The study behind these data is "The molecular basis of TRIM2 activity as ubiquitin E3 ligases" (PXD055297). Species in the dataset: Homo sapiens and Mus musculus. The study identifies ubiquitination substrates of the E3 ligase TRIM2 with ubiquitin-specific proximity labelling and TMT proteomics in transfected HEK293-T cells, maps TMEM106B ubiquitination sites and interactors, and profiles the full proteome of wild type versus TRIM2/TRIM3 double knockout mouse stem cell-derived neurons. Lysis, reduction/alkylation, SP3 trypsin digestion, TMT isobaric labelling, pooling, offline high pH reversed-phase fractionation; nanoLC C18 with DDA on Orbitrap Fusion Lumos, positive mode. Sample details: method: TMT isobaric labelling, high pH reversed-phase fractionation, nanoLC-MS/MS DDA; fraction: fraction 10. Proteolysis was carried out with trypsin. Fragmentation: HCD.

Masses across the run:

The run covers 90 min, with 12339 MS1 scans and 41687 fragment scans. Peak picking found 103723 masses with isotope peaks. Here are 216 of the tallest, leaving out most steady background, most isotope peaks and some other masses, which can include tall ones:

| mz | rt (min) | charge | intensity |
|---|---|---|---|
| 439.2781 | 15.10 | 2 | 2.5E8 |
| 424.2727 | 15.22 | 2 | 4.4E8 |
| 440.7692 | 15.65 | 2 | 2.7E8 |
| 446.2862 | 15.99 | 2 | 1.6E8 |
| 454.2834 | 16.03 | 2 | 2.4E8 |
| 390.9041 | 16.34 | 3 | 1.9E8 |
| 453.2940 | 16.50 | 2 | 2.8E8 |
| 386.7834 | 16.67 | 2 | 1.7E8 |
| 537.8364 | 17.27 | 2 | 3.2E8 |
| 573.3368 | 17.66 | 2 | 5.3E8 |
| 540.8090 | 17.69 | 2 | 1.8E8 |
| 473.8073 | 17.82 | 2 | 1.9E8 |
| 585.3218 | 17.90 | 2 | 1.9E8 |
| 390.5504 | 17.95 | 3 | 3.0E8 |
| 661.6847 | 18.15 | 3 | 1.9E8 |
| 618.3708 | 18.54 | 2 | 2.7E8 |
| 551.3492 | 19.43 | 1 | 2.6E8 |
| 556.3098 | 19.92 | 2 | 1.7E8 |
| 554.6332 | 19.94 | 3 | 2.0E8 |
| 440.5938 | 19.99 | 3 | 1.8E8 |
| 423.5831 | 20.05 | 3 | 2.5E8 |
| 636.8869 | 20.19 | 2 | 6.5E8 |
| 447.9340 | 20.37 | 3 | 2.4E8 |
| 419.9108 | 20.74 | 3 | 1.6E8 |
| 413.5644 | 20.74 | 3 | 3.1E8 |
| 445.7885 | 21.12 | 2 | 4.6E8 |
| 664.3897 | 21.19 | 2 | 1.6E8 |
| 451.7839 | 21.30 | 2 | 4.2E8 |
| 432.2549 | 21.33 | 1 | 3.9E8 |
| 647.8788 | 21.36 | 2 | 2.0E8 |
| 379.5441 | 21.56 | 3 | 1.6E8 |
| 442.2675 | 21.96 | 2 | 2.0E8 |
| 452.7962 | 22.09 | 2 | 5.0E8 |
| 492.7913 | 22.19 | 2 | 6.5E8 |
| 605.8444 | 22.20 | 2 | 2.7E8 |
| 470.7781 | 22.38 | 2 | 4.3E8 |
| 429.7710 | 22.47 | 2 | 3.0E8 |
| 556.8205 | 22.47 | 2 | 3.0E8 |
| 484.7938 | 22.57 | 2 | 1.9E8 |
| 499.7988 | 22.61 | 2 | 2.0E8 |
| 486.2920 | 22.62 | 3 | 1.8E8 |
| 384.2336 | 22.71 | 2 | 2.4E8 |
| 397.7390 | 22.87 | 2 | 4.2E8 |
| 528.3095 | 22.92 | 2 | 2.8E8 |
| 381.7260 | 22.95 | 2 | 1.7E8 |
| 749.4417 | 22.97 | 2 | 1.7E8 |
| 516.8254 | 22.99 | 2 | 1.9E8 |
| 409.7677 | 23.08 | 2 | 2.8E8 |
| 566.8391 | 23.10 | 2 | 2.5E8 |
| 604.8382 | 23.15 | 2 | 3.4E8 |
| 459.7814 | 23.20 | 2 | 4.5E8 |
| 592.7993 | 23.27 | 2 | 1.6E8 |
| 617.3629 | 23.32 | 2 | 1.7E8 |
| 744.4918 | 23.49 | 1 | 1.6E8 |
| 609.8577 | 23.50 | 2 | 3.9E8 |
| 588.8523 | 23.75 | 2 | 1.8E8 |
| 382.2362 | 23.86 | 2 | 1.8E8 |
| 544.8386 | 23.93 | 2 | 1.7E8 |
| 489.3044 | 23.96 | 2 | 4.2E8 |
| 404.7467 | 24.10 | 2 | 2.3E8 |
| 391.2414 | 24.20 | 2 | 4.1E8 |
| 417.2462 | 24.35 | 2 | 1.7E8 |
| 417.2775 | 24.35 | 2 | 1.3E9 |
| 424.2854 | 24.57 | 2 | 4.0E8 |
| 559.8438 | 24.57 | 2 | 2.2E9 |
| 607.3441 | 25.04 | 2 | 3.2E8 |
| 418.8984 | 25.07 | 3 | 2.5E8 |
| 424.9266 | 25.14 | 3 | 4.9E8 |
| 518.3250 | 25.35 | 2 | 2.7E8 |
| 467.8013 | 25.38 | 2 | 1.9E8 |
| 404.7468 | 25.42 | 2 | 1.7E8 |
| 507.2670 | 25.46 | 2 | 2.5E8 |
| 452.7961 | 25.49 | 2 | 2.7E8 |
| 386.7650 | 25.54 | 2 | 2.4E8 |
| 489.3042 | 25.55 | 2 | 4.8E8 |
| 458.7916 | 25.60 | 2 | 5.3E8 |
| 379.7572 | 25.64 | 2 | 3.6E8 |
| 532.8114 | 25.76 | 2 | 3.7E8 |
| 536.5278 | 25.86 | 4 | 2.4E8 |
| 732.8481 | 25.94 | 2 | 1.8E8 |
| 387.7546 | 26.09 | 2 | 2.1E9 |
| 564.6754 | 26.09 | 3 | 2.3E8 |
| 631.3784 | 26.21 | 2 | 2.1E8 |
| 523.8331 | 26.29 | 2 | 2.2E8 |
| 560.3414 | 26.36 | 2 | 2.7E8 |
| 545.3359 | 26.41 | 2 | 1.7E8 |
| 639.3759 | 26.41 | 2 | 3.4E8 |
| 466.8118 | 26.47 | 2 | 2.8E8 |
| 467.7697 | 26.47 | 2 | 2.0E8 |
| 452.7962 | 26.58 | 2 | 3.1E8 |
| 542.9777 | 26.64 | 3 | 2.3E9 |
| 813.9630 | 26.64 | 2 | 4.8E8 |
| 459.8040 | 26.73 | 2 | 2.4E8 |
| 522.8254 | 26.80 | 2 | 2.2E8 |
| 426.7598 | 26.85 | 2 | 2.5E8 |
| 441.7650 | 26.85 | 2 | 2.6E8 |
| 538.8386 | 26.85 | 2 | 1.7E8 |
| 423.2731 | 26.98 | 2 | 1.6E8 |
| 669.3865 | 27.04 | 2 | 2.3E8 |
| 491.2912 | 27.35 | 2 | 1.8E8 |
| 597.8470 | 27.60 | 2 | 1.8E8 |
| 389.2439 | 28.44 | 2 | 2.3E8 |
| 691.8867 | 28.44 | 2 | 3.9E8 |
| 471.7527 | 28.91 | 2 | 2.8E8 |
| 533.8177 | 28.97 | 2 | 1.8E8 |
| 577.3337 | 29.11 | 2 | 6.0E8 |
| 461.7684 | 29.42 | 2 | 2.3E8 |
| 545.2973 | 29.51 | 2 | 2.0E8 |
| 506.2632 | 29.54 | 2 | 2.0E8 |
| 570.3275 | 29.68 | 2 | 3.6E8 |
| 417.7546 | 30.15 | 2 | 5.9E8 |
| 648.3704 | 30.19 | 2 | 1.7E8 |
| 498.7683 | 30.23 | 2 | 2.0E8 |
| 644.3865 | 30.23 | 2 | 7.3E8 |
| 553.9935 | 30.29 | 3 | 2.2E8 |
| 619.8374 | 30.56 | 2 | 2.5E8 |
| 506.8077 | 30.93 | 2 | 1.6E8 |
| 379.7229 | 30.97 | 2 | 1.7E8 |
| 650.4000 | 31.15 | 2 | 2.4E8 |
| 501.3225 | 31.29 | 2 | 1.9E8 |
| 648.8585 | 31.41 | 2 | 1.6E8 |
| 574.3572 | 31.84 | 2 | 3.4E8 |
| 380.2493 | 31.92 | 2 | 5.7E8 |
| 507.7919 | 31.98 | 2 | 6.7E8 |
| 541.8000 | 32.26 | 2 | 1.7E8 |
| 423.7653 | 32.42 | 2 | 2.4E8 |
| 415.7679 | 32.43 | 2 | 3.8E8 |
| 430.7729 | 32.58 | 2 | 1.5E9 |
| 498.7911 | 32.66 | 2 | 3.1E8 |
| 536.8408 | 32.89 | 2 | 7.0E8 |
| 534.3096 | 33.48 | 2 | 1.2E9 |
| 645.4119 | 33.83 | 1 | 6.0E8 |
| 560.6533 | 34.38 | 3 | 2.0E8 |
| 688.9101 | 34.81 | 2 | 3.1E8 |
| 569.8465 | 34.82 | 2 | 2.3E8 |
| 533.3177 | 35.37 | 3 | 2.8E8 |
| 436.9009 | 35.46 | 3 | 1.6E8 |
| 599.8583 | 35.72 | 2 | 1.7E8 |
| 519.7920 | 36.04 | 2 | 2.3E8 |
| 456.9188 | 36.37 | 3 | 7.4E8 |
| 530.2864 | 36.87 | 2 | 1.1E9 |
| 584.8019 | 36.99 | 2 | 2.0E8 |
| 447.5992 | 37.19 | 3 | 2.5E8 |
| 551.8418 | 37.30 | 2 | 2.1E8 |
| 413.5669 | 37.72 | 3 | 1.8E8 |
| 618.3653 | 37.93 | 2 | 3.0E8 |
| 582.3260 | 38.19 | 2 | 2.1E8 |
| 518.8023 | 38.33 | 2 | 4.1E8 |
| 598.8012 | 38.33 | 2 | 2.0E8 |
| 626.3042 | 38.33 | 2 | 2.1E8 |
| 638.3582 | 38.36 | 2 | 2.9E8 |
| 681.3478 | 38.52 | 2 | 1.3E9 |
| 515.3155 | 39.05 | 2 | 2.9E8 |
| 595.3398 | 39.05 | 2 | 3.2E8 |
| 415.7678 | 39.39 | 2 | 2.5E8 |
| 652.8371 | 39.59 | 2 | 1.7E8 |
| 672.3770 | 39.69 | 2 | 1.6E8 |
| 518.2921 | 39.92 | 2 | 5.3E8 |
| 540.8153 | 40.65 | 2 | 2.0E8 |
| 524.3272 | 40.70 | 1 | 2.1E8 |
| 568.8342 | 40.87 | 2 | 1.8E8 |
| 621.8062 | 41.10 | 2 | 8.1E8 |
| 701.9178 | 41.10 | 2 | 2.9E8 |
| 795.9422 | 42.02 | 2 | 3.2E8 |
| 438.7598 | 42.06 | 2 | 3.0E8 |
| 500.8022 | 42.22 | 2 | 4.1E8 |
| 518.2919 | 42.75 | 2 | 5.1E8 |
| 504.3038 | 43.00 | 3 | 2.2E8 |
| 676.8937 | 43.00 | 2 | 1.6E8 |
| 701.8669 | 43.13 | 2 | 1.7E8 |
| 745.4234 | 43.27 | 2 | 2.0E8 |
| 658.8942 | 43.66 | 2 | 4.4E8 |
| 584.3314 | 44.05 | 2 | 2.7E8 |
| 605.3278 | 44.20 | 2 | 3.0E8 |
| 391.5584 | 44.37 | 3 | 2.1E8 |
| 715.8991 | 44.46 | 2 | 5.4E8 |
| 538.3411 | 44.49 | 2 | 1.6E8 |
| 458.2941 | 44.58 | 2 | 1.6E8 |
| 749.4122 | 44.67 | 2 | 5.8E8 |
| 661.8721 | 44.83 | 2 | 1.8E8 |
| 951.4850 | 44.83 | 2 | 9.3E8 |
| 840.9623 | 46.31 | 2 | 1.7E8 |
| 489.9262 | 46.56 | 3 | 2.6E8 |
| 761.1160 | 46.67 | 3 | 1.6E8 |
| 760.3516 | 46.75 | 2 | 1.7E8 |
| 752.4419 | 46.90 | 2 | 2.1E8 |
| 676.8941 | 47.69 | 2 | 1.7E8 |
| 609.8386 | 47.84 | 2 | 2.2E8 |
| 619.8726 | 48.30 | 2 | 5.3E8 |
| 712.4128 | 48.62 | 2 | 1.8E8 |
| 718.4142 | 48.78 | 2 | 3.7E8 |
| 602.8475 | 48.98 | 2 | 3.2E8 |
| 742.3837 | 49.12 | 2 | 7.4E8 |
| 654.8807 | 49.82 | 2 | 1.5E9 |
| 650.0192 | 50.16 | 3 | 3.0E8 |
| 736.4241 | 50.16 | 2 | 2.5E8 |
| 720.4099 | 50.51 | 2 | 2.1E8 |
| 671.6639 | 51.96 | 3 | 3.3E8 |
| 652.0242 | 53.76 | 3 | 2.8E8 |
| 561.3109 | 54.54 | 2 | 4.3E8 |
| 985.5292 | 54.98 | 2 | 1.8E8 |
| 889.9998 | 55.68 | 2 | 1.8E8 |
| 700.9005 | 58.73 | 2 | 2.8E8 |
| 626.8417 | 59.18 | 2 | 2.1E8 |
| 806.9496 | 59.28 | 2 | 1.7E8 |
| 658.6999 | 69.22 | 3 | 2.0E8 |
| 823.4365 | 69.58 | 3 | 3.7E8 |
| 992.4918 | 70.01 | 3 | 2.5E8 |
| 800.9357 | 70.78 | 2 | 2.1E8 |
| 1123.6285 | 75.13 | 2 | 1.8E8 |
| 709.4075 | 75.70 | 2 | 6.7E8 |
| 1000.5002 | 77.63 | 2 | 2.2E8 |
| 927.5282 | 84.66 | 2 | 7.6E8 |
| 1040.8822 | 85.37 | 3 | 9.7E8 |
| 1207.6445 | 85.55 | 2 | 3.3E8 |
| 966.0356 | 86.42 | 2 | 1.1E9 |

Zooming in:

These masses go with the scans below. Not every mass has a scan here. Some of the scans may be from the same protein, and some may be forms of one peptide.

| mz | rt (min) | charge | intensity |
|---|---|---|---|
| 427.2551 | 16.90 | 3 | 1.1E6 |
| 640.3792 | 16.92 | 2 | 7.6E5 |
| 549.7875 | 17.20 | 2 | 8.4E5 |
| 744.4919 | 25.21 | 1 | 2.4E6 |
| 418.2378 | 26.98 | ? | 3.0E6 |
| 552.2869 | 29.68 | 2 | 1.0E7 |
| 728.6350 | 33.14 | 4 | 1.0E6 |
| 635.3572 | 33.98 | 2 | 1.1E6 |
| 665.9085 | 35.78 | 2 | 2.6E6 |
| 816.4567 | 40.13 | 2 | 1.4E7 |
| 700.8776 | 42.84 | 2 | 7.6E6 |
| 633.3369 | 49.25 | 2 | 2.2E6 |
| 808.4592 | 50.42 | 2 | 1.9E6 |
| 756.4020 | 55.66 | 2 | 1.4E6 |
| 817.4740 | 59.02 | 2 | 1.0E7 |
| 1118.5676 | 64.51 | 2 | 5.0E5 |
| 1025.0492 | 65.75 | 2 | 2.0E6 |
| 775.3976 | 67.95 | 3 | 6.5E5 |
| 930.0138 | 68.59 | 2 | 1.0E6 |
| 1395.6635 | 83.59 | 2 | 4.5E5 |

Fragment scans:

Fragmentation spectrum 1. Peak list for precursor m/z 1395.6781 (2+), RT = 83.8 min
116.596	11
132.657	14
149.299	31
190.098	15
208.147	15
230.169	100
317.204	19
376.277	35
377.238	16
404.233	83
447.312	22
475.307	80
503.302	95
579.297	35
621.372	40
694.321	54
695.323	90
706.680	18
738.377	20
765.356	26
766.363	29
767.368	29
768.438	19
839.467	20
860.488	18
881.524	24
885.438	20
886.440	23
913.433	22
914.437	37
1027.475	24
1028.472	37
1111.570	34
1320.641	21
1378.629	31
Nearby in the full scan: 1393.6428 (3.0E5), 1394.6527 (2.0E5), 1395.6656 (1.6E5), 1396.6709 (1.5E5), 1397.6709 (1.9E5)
Leading candidate: (+229.16)-SSVPSGGSLFGDDEDDDLFSSAK(+229.16), probability 90%
Interpreted peaks:
230.169  cleaved tag
317.204  b(1)
376.277  y(1)
404.233  b(2)
447.312  y(2)
475.307  a(3)
503.302  b(3)
621.372  y(4)
768.438  y(5)
881.524  y(6)
1111.570  y(8)
1320.641  b(12)

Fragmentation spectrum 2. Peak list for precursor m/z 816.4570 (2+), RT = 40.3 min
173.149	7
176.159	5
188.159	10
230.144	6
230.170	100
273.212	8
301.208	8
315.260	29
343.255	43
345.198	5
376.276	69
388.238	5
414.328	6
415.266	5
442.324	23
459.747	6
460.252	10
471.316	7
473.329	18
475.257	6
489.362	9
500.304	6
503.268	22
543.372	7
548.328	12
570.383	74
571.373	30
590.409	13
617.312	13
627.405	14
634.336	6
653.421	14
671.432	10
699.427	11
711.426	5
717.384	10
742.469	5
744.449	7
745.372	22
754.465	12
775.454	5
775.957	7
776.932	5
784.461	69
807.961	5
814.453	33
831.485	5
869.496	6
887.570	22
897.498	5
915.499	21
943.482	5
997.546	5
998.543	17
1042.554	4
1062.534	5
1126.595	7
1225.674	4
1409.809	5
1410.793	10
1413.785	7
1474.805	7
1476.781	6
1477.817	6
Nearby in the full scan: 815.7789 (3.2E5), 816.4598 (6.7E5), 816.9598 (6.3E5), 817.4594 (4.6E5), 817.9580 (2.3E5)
Leading candidate: (+229.16)-IVEQDTM(+15.99)PPK(+229.16), probability 99%
Interpreted peaks:
230.170  cleaved tag
315.260  a(1)
343.255  b(1)
376.276  y(1)
414.328  a(2)
442.324  b(2)
473.329  y(2)
543.372  a(3)
570.383  y(3)
653.421  y(4)-64
671.432  a(4)
699.427  b(4)
754.465  y(5)-64
784.461  prec-64(2+)
814.453  b(5)
869.496  y(6)-64
897.498  b(6)-18
915.499  b(6)
998.543  b(7)-64
1062.534  b(7)
1126.595  y(8)-64

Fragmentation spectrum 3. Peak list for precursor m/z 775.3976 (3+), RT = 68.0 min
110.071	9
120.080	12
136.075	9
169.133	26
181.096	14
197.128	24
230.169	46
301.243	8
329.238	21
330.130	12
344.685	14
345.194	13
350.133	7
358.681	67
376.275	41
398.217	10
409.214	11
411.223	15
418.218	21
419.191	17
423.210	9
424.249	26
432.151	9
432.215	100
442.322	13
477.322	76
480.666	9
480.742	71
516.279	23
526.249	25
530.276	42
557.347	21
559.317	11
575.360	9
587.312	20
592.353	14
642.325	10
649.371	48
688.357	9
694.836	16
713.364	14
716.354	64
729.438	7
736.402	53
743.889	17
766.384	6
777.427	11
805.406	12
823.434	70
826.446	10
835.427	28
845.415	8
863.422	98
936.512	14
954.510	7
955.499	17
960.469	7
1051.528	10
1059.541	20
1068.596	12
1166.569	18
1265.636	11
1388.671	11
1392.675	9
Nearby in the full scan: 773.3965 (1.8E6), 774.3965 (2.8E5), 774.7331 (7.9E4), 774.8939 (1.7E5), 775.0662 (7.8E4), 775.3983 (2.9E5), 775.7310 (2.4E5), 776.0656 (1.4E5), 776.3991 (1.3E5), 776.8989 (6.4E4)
Leading candidate: (+229.16)-GHYEFPVVDDLSSGDTK(+229.16), probability 99%
Interpreted peaks:
110.071  H immonium
120.080  F immonium
136.075  Y immonium
169.133  internal PV-28
197.128  internal PV
230.169  cleaved tag
330.130  internal VDD
358.681  b(4)(2+)
376.275  y(1)
411.223  internal PVVD
423.210  b(5)-18(2+)
424.249  b(2)
432.215  b(5)(2+)
477.322  y(2)
480.742  b(6)(2+)
526.249  internal PVVDD
530.276  b(7)(2+)
559.317  a(3)
587.312  b(3)
592.353  y(3)
649.371  y(4)
688.357  a(4)
694.836  b(10)(2+)
716.354  b(4)
736.402  y(5)
823.434  y(6)
835.427  a(5)
845.415  b(5)-18
863.422  b(5)
936.512  y(7)
960.469  b(6)
1059.541  b(7)
1166.569  y(9)
1265.636  y(10)
1388.671  b(10)

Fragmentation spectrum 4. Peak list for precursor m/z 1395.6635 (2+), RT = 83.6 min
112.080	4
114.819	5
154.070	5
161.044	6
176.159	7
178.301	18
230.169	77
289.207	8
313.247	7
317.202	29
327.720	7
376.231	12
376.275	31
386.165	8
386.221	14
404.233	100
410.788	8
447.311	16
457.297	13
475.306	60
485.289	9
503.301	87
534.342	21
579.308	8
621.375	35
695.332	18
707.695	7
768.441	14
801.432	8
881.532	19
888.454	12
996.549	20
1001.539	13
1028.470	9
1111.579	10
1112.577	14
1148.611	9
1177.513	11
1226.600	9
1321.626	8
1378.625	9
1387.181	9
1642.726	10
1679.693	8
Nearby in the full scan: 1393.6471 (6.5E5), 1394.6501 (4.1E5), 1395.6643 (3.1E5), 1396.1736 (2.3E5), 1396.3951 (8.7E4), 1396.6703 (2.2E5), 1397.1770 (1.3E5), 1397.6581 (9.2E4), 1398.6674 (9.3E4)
Same precursor as scan 1 and at about the same time. The peaks in common include that scan's b(2), b(3), y(1), y(2), y(4), y(5), y(6) and y(8).
Leading candidate: (+229.16)-SSVPSGGSLFGDDEDDDLFSSAK(+229.16), probability 99%
Interpreted peaks:
230.169  cleaved tag
289.207  a(1)
317.202  b(1)
376.275  y(1)
386.165  internal PSGGS
386.221  b(2)-18
404.233  b(2)
447.311  y(2)
475.306  a(3)
485.289  b(3)-18
503.301  b(3)
534.342  y(3)
621.375  y(4)
768.441  y(5)
801.432  b(7)
881.532  y(6)
888.454  b(8)
996.549  y(7)
1001.539  b(9)
1111.579  y(8)
1112.577  y(8)+i
1148.611  b(10)
1226.600  y(9)
1642.726  y(13)

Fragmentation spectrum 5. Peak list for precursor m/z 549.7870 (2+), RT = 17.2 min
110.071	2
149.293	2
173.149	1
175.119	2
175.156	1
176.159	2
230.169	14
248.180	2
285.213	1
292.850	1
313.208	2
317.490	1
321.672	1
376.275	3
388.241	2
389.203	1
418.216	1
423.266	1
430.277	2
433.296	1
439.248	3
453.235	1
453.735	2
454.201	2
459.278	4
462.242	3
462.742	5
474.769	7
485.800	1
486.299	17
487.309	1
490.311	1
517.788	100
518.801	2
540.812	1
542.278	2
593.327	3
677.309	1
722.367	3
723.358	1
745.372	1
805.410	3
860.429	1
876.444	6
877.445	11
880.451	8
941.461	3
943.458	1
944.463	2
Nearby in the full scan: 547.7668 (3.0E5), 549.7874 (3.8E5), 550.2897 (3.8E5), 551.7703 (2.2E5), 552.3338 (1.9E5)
Leading candidate: none found

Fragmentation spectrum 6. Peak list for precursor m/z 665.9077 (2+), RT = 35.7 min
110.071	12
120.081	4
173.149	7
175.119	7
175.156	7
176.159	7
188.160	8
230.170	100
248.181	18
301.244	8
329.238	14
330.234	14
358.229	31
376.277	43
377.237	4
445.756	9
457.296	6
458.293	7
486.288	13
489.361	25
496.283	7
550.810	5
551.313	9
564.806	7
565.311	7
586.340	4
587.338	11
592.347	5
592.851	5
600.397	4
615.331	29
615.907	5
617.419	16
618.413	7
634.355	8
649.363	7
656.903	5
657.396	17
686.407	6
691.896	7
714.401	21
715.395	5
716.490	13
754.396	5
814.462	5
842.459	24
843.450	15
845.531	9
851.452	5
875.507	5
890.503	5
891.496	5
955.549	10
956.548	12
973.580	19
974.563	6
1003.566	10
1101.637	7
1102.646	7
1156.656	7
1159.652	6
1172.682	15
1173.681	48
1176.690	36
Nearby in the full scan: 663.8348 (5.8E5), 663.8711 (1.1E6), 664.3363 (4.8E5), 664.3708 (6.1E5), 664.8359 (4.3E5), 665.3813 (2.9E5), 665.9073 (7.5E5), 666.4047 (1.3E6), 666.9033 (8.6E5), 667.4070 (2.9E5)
Leading candidate: (+229.16)-QQEVQLK(+229.16), probability 99%
Interpreted peaks:
230.170  cleaved tag
330.234  a(1)
358.229  b(1)
376.277  y(1)
458.293  a(2)
486.288  b(2)
489.361  y(2)
587.338  a(3)
600.397  y(3)-17
615.331  b(3)
617.419  y(3)
656.903  prec-18(2+)
657.396  prec-17(2+)
686.407  a(4)
714.401  b(4)
716.490  y(4)
814.462  a(5)
842.459  b(5)
845.531  y(5)
955.549  b(6)

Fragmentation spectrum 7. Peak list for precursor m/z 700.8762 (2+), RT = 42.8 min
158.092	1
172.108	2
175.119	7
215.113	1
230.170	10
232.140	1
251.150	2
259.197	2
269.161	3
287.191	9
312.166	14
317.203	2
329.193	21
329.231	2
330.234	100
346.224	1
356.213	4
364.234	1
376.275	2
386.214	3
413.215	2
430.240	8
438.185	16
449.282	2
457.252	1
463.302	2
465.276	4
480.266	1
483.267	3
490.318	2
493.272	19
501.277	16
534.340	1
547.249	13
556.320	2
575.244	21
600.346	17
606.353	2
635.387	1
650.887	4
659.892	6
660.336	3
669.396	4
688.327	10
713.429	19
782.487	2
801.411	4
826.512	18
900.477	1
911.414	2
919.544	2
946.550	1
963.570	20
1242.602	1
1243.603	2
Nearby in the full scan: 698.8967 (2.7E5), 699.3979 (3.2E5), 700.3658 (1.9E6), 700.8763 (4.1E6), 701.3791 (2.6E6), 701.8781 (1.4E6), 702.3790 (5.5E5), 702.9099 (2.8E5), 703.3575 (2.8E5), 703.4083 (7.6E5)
Leading candidate: (+229.16)-GC(+47.98)HLLVATPGR, probability 90%
Interpreted peaks:
158.092  y(1)-17
175.119  y(1)
215.113  y(2)-17
230.170  cleaved tag
232.140  y(2)
251.150  internal HL
259.197  a(1)
287.191  b(1)
312.166  y(3)-17
329.193  y(3)
364.234  internal HLL
413.215  y(4)-17
430.240  y(4)
438.185  b(2)
463.302  internal HLLV
483.267  y(5)-18
501.277  y(5)
547.249  a(3)
575.244  b(3)
600.346  y(6)
660.336  a(4)
688.327  b(4)
713.429  y(7)
801.411  b(5)
826.512  y(8)
900.477  b(6)
946.550  y(9)-17
963.570  y(9)

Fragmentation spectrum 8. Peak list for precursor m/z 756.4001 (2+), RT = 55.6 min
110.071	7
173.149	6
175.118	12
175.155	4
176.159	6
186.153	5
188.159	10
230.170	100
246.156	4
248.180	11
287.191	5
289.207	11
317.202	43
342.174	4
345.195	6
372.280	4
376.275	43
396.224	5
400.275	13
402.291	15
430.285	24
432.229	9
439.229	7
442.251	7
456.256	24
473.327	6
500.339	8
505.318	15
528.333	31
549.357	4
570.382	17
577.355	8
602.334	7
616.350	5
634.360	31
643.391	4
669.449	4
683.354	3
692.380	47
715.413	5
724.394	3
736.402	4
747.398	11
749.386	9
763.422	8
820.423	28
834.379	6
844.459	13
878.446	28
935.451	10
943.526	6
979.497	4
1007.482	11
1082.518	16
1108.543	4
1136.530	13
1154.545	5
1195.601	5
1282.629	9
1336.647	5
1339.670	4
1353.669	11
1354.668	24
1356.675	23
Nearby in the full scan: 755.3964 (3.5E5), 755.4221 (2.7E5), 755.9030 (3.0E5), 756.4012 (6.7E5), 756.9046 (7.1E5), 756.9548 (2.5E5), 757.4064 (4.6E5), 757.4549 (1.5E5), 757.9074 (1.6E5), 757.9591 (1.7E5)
Leading candidate: (+229.16)-SIFDADEEK(+229.16), probability 99%
Interpreted peaks:
230.170  cleaved tag
289.207  a(1)
317.202  b(1)
376.275  y(1)
402.291  a(2)
430.285  b(2)
505.318  y(2)
549.357  a(3)
577.355  b(3)
616.350  y(3)-18
634.360  y(3)
692.380  b(4)
747.398  prec-18(2+)
749.386  y(4)
763.422  b(5)
820.423  y(5)
878.446  b(6)
935.451  y(6)
979.497  a(7)
1007.482  b(7)
1082.518  y(7)
1136.530  b(8)
1195.601  y(8)

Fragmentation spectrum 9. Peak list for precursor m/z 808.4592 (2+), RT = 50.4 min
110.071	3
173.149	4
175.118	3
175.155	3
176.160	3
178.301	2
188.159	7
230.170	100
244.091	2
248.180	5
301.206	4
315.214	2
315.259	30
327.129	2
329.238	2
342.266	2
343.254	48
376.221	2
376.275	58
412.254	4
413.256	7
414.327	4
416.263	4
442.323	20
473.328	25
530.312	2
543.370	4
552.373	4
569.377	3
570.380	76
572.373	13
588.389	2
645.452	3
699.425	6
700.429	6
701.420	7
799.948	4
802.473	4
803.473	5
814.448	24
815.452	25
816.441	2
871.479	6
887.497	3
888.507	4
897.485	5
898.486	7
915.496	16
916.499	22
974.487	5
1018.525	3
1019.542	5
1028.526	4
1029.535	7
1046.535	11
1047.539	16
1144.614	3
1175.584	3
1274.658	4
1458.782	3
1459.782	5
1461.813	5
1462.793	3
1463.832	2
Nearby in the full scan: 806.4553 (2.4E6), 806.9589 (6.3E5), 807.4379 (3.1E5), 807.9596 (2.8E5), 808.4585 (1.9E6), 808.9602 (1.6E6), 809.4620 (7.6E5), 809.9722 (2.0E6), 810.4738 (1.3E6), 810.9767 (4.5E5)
Compared with scan 2, this peptide measures about 16.00 Da lighter. The peaks in common include scan 2's b(1), b(2), b(4), b(5), b(6), y(1), y(2) and y(3). Moved by the same mass: scan 2's b(7) to 1046.535.
Leading candidate: (+229.16)-IVEQDTMPPK(+229.16), probability 99%
Interpreted peaks:
230.170  cleaved tag
244.091  internal QD
315.259  a(1)
343.254  b(1)
376.275  y(1)
414.327  a(2)
442.323  b(2)
473.328  y(2)
543.370  a(3)
552.373  y(3)-18
570.380  y(3)
699.425  b(4)
701.420  y(4)
799.948  prec-17(2+)
802.473  y(5)
814.448  b(5)
815.452  b(5)+i
887.497  a(6)
888.507  a(6)+i
897.485  b(6)-18
915.496  b(6)
1028.526  b(7)-18
1046.535  b(7)

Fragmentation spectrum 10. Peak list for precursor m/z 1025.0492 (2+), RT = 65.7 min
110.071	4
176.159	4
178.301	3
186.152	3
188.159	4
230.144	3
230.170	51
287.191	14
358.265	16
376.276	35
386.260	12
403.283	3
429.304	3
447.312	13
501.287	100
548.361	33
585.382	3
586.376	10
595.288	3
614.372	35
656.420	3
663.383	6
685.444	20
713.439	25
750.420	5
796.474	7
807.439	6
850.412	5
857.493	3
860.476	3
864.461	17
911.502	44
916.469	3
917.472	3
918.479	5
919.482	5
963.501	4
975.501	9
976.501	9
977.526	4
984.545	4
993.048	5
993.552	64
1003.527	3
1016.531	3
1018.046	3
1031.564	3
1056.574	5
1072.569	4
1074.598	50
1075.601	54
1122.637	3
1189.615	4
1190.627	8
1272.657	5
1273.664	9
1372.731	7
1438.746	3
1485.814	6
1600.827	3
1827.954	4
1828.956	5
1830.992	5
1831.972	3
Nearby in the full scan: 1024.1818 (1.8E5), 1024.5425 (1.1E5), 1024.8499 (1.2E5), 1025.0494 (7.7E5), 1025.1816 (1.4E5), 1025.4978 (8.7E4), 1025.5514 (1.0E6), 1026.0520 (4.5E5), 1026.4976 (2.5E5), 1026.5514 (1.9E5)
Leading candidate: (+229.16)-GVDIVM(+15.99)DPLGGSDTAK(+229.16), probability 99%
Interpreted peaks:
230.170  cleaved tag
287.191  b(1)
358.265  a(2)
376.276  y(1)
386.260  b(2)
429.304  y(2)-18
447.312  y(2)
501.287  b(3)
548.361  y(3)
586.376  a(4)
614.372  b(4)
663.383  y(4)
685.444  a(5)
713.439  b(5)
750.420  y(5)
796.474  b(6)-64
807.439  y(6)
860.476  b(6)
864.461  y(7)
911.502  b(7)-64
975.501  b(7)
976.501  b(7)+i
993.048  prec-64(2+)
1016.531  prec-17(2+)
1074.598  y(9)
1075.601  y(9)+i
1189.615  y(10)
1272.657  y(11)-64

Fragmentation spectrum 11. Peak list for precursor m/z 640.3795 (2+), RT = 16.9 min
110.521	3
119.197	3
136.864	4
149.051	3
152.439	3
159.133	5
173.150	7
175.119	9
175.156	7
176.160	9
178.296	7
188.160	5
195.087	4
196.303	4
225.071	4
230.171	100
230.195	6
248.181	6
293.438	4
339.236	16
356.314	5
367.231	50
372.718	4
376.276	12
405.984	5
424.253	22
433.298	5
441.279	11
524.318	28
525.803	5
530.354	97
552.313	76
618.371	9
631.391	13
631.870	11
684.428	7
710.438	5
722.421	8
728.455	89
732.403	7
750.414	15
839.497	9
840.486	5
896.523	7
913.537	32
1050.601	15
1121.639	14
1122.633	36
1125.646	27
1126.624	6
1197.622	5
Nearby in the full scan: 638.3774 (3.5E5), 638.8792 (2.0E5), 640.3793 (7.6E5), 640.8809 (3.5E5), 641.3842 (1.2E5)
Leading candidate: (+229.16)-HGQPTPGK(+229.16), probability 99%
Interpreted peaks:
230.171  cleaved tag
339.236  a(1)
367.231  b(1)
376.276  y(1)
424.253  b(2)
433.298  y(2)
524.318  a(3)
530.354  y(3)
552.313  b(3)
631.870  prec-17(2+)
710.438  y(5)-18
722.421  a(5)
728.455  y(5)
732.403  b(5)-18
750.414  b(5)
913.537  y(7)

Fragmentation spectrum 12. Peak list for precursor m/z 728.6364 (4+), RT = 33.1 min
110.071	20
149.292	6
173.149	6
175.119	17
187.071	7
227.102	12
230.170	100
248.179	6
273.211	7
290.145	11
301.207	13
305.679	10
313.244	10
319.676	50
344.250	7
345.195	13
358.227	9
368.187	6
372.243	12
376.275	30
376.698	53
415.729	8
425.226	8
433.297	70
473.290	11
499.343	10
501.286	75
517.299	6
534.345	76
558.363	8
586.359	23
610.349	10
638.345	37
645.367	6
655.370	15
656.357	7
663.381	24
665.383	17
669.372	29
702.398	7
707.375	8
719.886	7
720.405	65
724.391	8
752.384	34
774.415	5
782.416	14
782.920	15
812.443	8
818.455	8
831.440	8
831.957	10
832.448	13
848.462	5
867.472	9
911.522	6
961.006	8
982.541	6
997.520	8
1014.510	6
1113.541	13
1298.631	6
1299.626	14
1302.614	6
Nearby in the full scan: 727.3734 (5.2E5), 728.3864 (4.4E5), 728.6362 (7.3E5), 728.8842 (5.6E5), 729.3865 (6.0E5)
Leading candidate: (+229.16)-AAEHNPMK(+229.16)PEVAGEGSQGETGK(+229.16), probability 99%
Interpreted peaks:
110.071  H immonium
187.071  internal GE
227.102  internal PE
230.170  cleaved tag
273.211  a(1)
301.207  b(1)
319.676  b(4)(2+)
344.250  a(2)
368.187  b(5)-17(2+)
372.243  b(2)
376.275  y(1)
376.698  b(5)(2+)
415.729  y(6)-18(2+)
425.226  b(6)(2+)
433.297  y(2)
473.290  a(3)
501.286  b(3)
534.345  y(3)
586.359  internal PMK(+229.16)
610.349  a(4)
638.345  b(4)
663.381  y(4)
669.372  b(8)(2+)
702.398  y(5)-18
720.405  y(5)
724.391  a(5)
752.384  b(5)
782.416  b(10)(2+)
782.920  b(10)(2+)+i
831.957  b(11)(2+)
848.462  y(6)
867.472  b(12)(2+)
911.522  internal PMK(+229.16)PEV

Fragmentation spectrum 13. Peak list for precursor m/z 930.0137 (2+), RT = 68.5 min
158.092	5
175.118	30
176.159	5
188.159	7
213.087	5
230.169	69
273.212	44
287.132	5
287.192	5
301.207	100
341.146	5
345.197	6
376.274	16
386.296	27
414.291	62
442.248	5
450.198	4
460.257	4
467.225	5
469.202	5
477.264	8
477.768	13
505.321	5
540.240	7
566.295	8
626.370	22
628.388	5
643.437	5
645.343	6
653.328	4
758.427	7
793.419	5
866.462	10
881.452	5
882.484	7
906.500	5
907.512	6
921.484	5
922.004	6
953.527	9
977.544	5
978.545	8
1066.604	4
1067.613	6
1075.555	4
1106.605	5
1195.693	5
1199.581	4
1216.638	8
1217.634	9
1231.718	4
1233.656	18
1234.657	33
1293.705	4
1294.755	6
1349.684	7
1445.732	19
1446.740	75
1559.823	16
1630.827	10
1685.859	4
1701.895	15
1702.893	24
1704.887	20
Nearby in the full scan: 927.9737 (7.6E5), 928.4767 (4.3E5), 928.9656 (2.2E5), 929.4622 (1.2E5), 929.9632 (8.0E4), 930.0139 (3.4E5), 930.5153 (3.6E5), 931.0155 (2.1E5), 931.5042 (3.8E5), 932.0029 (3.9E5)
Leading candidate: (+229.16)-ALPDQQALQVVYER, probability 99%
Interpreted peaks:
158.092  y(1)-17
175.118  y(1)
213.087  internal PD
230.169  cleaved tag
273.212  a(1)
287.132  y(2)-17
301.207  b(1)
341.146  internal PDQ
386.296  a(2)
414.291  b(2)
450.198  y(3)-17
467.225  y(3)
469.202  internal PDQQ
540.240  internal PDQQA
566.295  y(4)
626.370  b(4)
653.328  internal PDQQAL
793.419  y(6)
882.484  b(6)
906.500  y(7)
953.527  b(7)
977.544  y(8)
1066.604  b(8)
1216.638  y(10)-17
1217.634  y(10)-17+i
1233.656  y(10)
1445.732  y(12)

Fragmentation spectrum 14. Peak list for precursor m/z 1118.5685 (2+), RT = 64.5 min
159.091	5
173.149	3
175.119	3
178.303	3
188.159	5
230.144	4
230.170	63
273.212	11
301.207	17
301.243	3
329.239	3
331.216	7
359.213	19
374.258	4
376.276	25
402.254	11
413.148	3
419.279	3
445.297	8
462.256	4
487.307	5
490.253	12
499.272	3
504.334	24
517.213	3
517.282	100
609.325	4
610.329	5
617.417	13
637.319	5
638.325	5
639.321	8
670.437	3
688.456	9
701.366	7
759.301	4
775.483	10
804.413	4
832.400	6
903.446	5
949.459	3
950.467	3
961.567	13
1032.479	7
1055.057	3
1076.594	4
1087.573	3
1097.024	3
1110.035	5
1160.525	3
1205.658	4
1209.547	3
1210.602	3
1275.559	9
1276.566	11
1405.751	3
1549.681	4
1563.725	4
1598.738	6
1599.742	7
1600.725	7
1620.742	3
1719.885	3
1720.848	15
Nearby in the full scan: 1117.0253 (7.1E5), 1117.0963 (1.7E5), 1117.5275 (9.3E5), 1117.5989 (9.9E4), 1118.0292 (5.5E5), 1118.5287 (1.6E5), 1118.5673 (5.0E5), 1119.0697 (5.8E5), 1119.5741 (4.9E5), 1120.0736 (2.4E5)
Leading candidate: (+229.16)-ATDPSMAEQDWSAIQK(+229.16), probability 99%
Interpreted peaks:
159.091  W immonium
230.170  cleaved tag
273.212  a(1)
301.207  b(1)
374.258  a(2)
376.276  y(1)
402.254  b(2)
487.307  y(2)-17
499.272  b(3)-18
504.334  y(2)
517.282  b(3)
617.417  y(3)
688.456  y(4)
701.366  b(5)
775.483  y(5)
804.413  a(6)
832.400  b(6)
903.446  b(7)
961.567  y(6)
1032.479  b(8)
1076.594  y(7)

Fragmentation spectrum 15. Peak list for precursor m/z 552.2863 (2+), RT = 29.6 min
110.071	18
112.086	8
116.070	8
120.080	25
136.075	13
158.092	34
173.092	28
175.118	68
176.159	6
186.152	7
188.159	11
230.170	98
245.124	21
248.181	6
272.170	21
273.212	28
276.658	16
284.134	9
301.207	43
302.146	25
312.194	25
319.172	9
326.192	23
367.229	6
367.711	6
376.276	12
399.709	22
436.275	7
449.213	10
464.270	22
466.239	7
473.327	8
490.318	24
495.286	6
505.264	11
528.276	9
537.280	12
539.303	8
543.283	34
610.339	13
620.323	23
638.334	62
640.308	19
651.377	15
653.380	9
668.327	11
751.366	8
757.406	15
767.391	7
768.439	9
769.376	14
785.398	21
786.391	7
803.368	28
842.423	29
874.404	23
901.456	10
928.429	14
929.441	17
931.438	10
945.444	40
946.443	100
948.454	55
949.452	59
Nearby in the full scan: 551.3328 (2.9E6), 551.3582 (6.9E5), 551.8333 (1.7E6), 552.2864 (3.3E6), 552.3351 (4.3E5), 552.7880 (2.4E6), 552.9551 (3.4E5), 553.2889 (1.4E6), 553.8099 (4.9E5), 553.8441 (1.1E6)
Leading candidate: (+229.16)-AYSSFGSR, probability 99%
Interpreted peaks:
112.086  R-17 immonium
120.080  F immonium
136.075  Y immonium
158.092  y(1)-17
175.118  y(1)
230.170  cleaved tag
245.124  y(2)-17
273.212  a(1)
301.207  b(1)
302.146  y(3)-17
319.172  y(3)
436.275  a(2)
449.213  y(4)-17
464.270  b(2)
466.239  y(4)
543.283  prec-18(2+)
610.339  a(4)
620.323  b(4)-18
638.334  b(4)
640.308  y(6)
757.406  a(5)
767.391  b(5)-18
785.398  b(5)
803.368  y(7)
842.423  b(6)

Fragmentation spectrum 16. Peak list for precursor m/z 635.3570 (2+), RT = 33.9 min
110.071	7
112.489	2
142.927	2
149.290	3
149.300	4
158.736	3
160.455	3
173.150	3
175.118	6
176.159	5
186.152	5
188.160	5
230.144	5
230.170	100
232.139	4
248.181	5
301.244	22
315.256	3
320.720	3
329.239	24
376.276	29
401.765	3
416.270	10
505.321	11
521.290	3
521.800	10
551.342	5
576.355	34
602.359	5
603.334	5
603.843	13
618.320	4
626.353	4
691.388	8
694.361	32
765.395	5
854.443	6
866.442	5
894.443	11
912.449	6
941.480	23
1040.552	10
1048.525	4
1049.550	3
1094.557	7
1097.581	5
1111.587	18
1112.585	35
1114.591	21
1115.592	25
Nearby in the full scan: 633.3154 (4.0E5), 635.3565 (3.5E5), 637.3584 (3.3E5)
Leading candidate: (+229.16)-VSYDAEK(+229.16), probability 99%
Interpreted peaks:
230.170  cleaved tag
301.244  a(1)
329.239  b(1)
376.276  y(1)
416.270  b(2)
505.321  y(2)
551.342  a(3)
576.355  y(3)
626.353  prec-18(2+)
691.388  y(4)
694.361  b(4)
765.395  b(5)
854.443  y(5)
866.442  a(6)
894.443  b(6)
941.480  y(6)

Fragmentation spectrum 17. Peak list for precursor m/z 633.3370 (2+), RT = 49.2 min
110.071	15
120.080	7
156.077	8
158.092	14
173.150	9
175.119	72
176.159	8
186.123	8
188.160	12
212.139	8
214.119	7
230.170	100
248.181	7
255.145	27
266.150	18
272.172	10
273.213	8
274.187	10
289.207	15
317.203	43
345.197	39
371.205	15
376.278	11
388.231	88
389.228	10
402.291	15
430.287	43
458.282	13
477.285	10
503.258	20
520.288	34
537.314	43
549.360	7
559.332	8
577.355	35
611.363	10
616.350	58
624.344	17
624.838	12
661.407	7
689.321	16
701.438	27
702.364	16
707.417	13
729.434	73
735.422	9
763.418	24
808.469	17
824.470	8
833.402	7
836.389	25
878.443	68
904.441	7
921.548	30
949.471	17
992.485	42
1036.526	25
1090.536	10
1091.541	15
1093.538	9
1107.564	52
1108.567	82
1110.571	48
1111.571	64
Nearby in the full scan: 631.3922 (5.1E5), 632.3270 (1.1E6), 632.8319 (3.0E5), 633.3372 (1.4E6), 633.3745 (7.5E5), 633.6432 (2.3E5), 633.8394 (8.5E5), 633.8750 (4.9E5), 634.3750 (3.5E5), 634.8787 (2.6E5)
Leading candidate: (+229.16)-SLFGEDNVR, probability 99%
Interpreted peaks:
120.080  F immonium
158.092  y(1)-17
175.119  y(1)
230.170  cleaved tag
274.187  y(2)
289.207  a(1)
317.203  b(1)
371.205  y(3)-17
388.231  y(3)
402.291  a(2)
430.287  b(2)
503.258  y(4)
549.360  a(3)
577.355  b(3)
689.321  y(6)
735.422  a(5)
763.418  b(5)
836.389  y(7)
878.443  b(6)
949.471  y(8)
992.485  b(7)

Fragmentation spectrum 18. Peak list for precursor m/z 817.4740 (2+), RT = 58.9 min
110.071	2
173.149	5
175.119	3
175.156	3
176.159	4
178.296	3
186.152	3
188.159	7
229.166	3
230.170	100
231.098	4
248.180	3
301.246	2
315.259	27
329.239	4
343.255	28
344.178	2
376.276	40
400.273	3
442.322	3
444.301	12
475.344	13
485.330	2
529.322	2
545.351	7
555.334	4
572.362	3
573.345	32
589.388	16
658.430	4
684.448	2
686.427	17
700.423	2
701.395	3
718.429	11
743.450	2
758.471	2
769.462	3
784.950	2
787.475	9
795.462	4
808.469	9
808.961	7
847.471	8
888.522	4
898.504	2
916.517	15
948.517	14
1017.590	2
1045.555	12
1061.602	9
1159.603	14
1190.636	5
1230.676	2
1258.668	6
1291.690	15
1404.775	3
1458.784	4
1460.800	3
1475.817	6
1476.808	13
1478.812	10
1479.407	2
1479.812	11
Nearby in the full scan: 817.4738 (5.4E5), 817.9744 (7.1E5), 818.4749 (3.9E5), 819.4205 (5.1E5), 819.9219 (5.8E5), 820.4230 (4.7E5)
Leading candidate: (+229.16)-ITELTEENVK(+229.16), probability 99%
Interpreted peaks:
230.170  cleaved tag
231.098  internal TE
315.259  a(1)
343.255  b(1)
344.178  internal TEL
376.276  y(1)
444.301  b(2)
475.344  y(2)
545.351  a(3)
555.334  b(3)-18
572.362  y(3)-17
573.345  b(3)
589.388  y(3)
658.430  a(4)
686.427  b(4)
700.423  y(4)-18
701.395  y(4)-17
718.429  y(4)
769.462  b(5)-18
787.475  b(5)
808.469  prec-18(2+)
808.961  prec-17(2+)
847.471  y(5)
888.522  a(6)
898.504  b(6)-18
916.517  b(6)
948.517  y(6)
1045.555  b(7)
1061.602  y(7)
1159.603  b(8)
1190.636  y(8)
1230.676  a(9)
1258.668  b(9)
1291.690  y(9)

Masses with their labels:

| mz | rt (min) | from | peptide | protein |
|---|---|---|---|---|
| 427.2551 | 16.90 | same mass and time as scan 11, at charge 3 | (+229.16)-HGQPTPGK(+229.16) | Washc2 |
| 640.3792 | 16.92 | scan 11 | (+229.16)-HGQPTPGK(+229.16) | Washc2 |
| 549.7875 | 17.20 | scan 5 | no label | - |
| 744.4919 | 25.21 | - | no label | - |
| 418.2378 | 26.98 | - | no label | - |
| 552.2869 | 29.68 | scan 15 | (+229.16)-AYSSFGSR | Ddx3x (or a close relative) |
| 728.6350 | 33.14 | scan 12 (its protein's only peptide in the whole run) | (+229.16)-AAEHNPMK(+229.16)PEVAGEGSQGETGK(+229.16) | Tut1 (rests on one peptide) |
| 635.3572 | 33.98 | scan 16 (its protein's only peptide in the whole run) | (+229.16)-VSYDAEK(+229.16) | Tmem106b (rests on one peptide) |
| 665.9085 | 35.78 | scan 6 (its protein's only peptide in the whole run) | (+229.16)-QQEVQLK(+229.16) | Txlng (rests on one peptide) |
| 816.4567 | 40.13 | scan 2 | (+229.16)-IVEQDTM(+15.99)PPK(+229.16) | Ddx3x (or a close relative) |
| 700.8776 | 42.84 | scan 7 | (+229.16)-GC(+47.98)HLLVATPGR | Ddx3x (or a close relative) |
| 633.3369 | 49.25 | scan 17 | (+229.16)-SLFGEDNVR | Bri3bp |
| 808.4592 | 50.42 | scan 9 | (+229.16)-IVEQDTMPPK(+229.16) | Ddx3x (or a close relative) |
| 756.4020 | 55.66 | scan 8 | (+229.16)-SIFDADEEK(+229.16) | Gga2 |
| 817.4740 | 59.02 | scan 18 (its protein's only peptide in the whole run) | (+229.16)-ITELTEENVK(+229.16) | Polr2c (rests on one peptide) |
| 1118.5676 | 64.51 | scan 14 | (+229.16)-ATDPSMAEQDWSAIQK(+229.16) | Gga2 |
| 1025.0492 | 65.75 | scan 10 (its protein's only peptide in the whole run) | (+229.16)-GVDIVM(+15.99)DPLGGSDTAK(+229.16) | Vat1 (rests on one peptide) |
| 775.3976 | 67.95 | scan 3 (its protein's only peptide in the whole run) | (+229.16)-GHYEFPVVDDLSSGDTK(+229.16) | Kiaa1549 (rests on one peptide) |
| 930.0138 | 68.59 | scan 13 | (+229.16)-ALPDQQALQVVYER | Gga2 |
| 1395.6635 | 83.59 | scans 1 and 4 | (+229.16)-SSVPSGGSLFGDDEDDDLFSSAK(+229.16) | Washc2 |

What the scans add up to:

- Scans 1, 4 and 11: 2 peptides of WASH complex subunit 2 (Washc2, Q6PGL7). These scans cover residues 424-431 and 866-888 of its 1334 residues.
- Scans 2, 7, 9 and 15: 3 peptides of ATP-dependent RNA helicase DDX3X (Ddx3x, Q62167). These scans cover residues 68-75, 316-326 and 364-373 of its 662 residues. Each could also come from a close relative.
- Scans 8, 13 and 14: 3 peptides of ADP-ribosylation factor-binding protein GGA2 (Gga2, Q6P5E6). These scans cover residues 36-51, 185-193 and 260-273 of its 603 residues.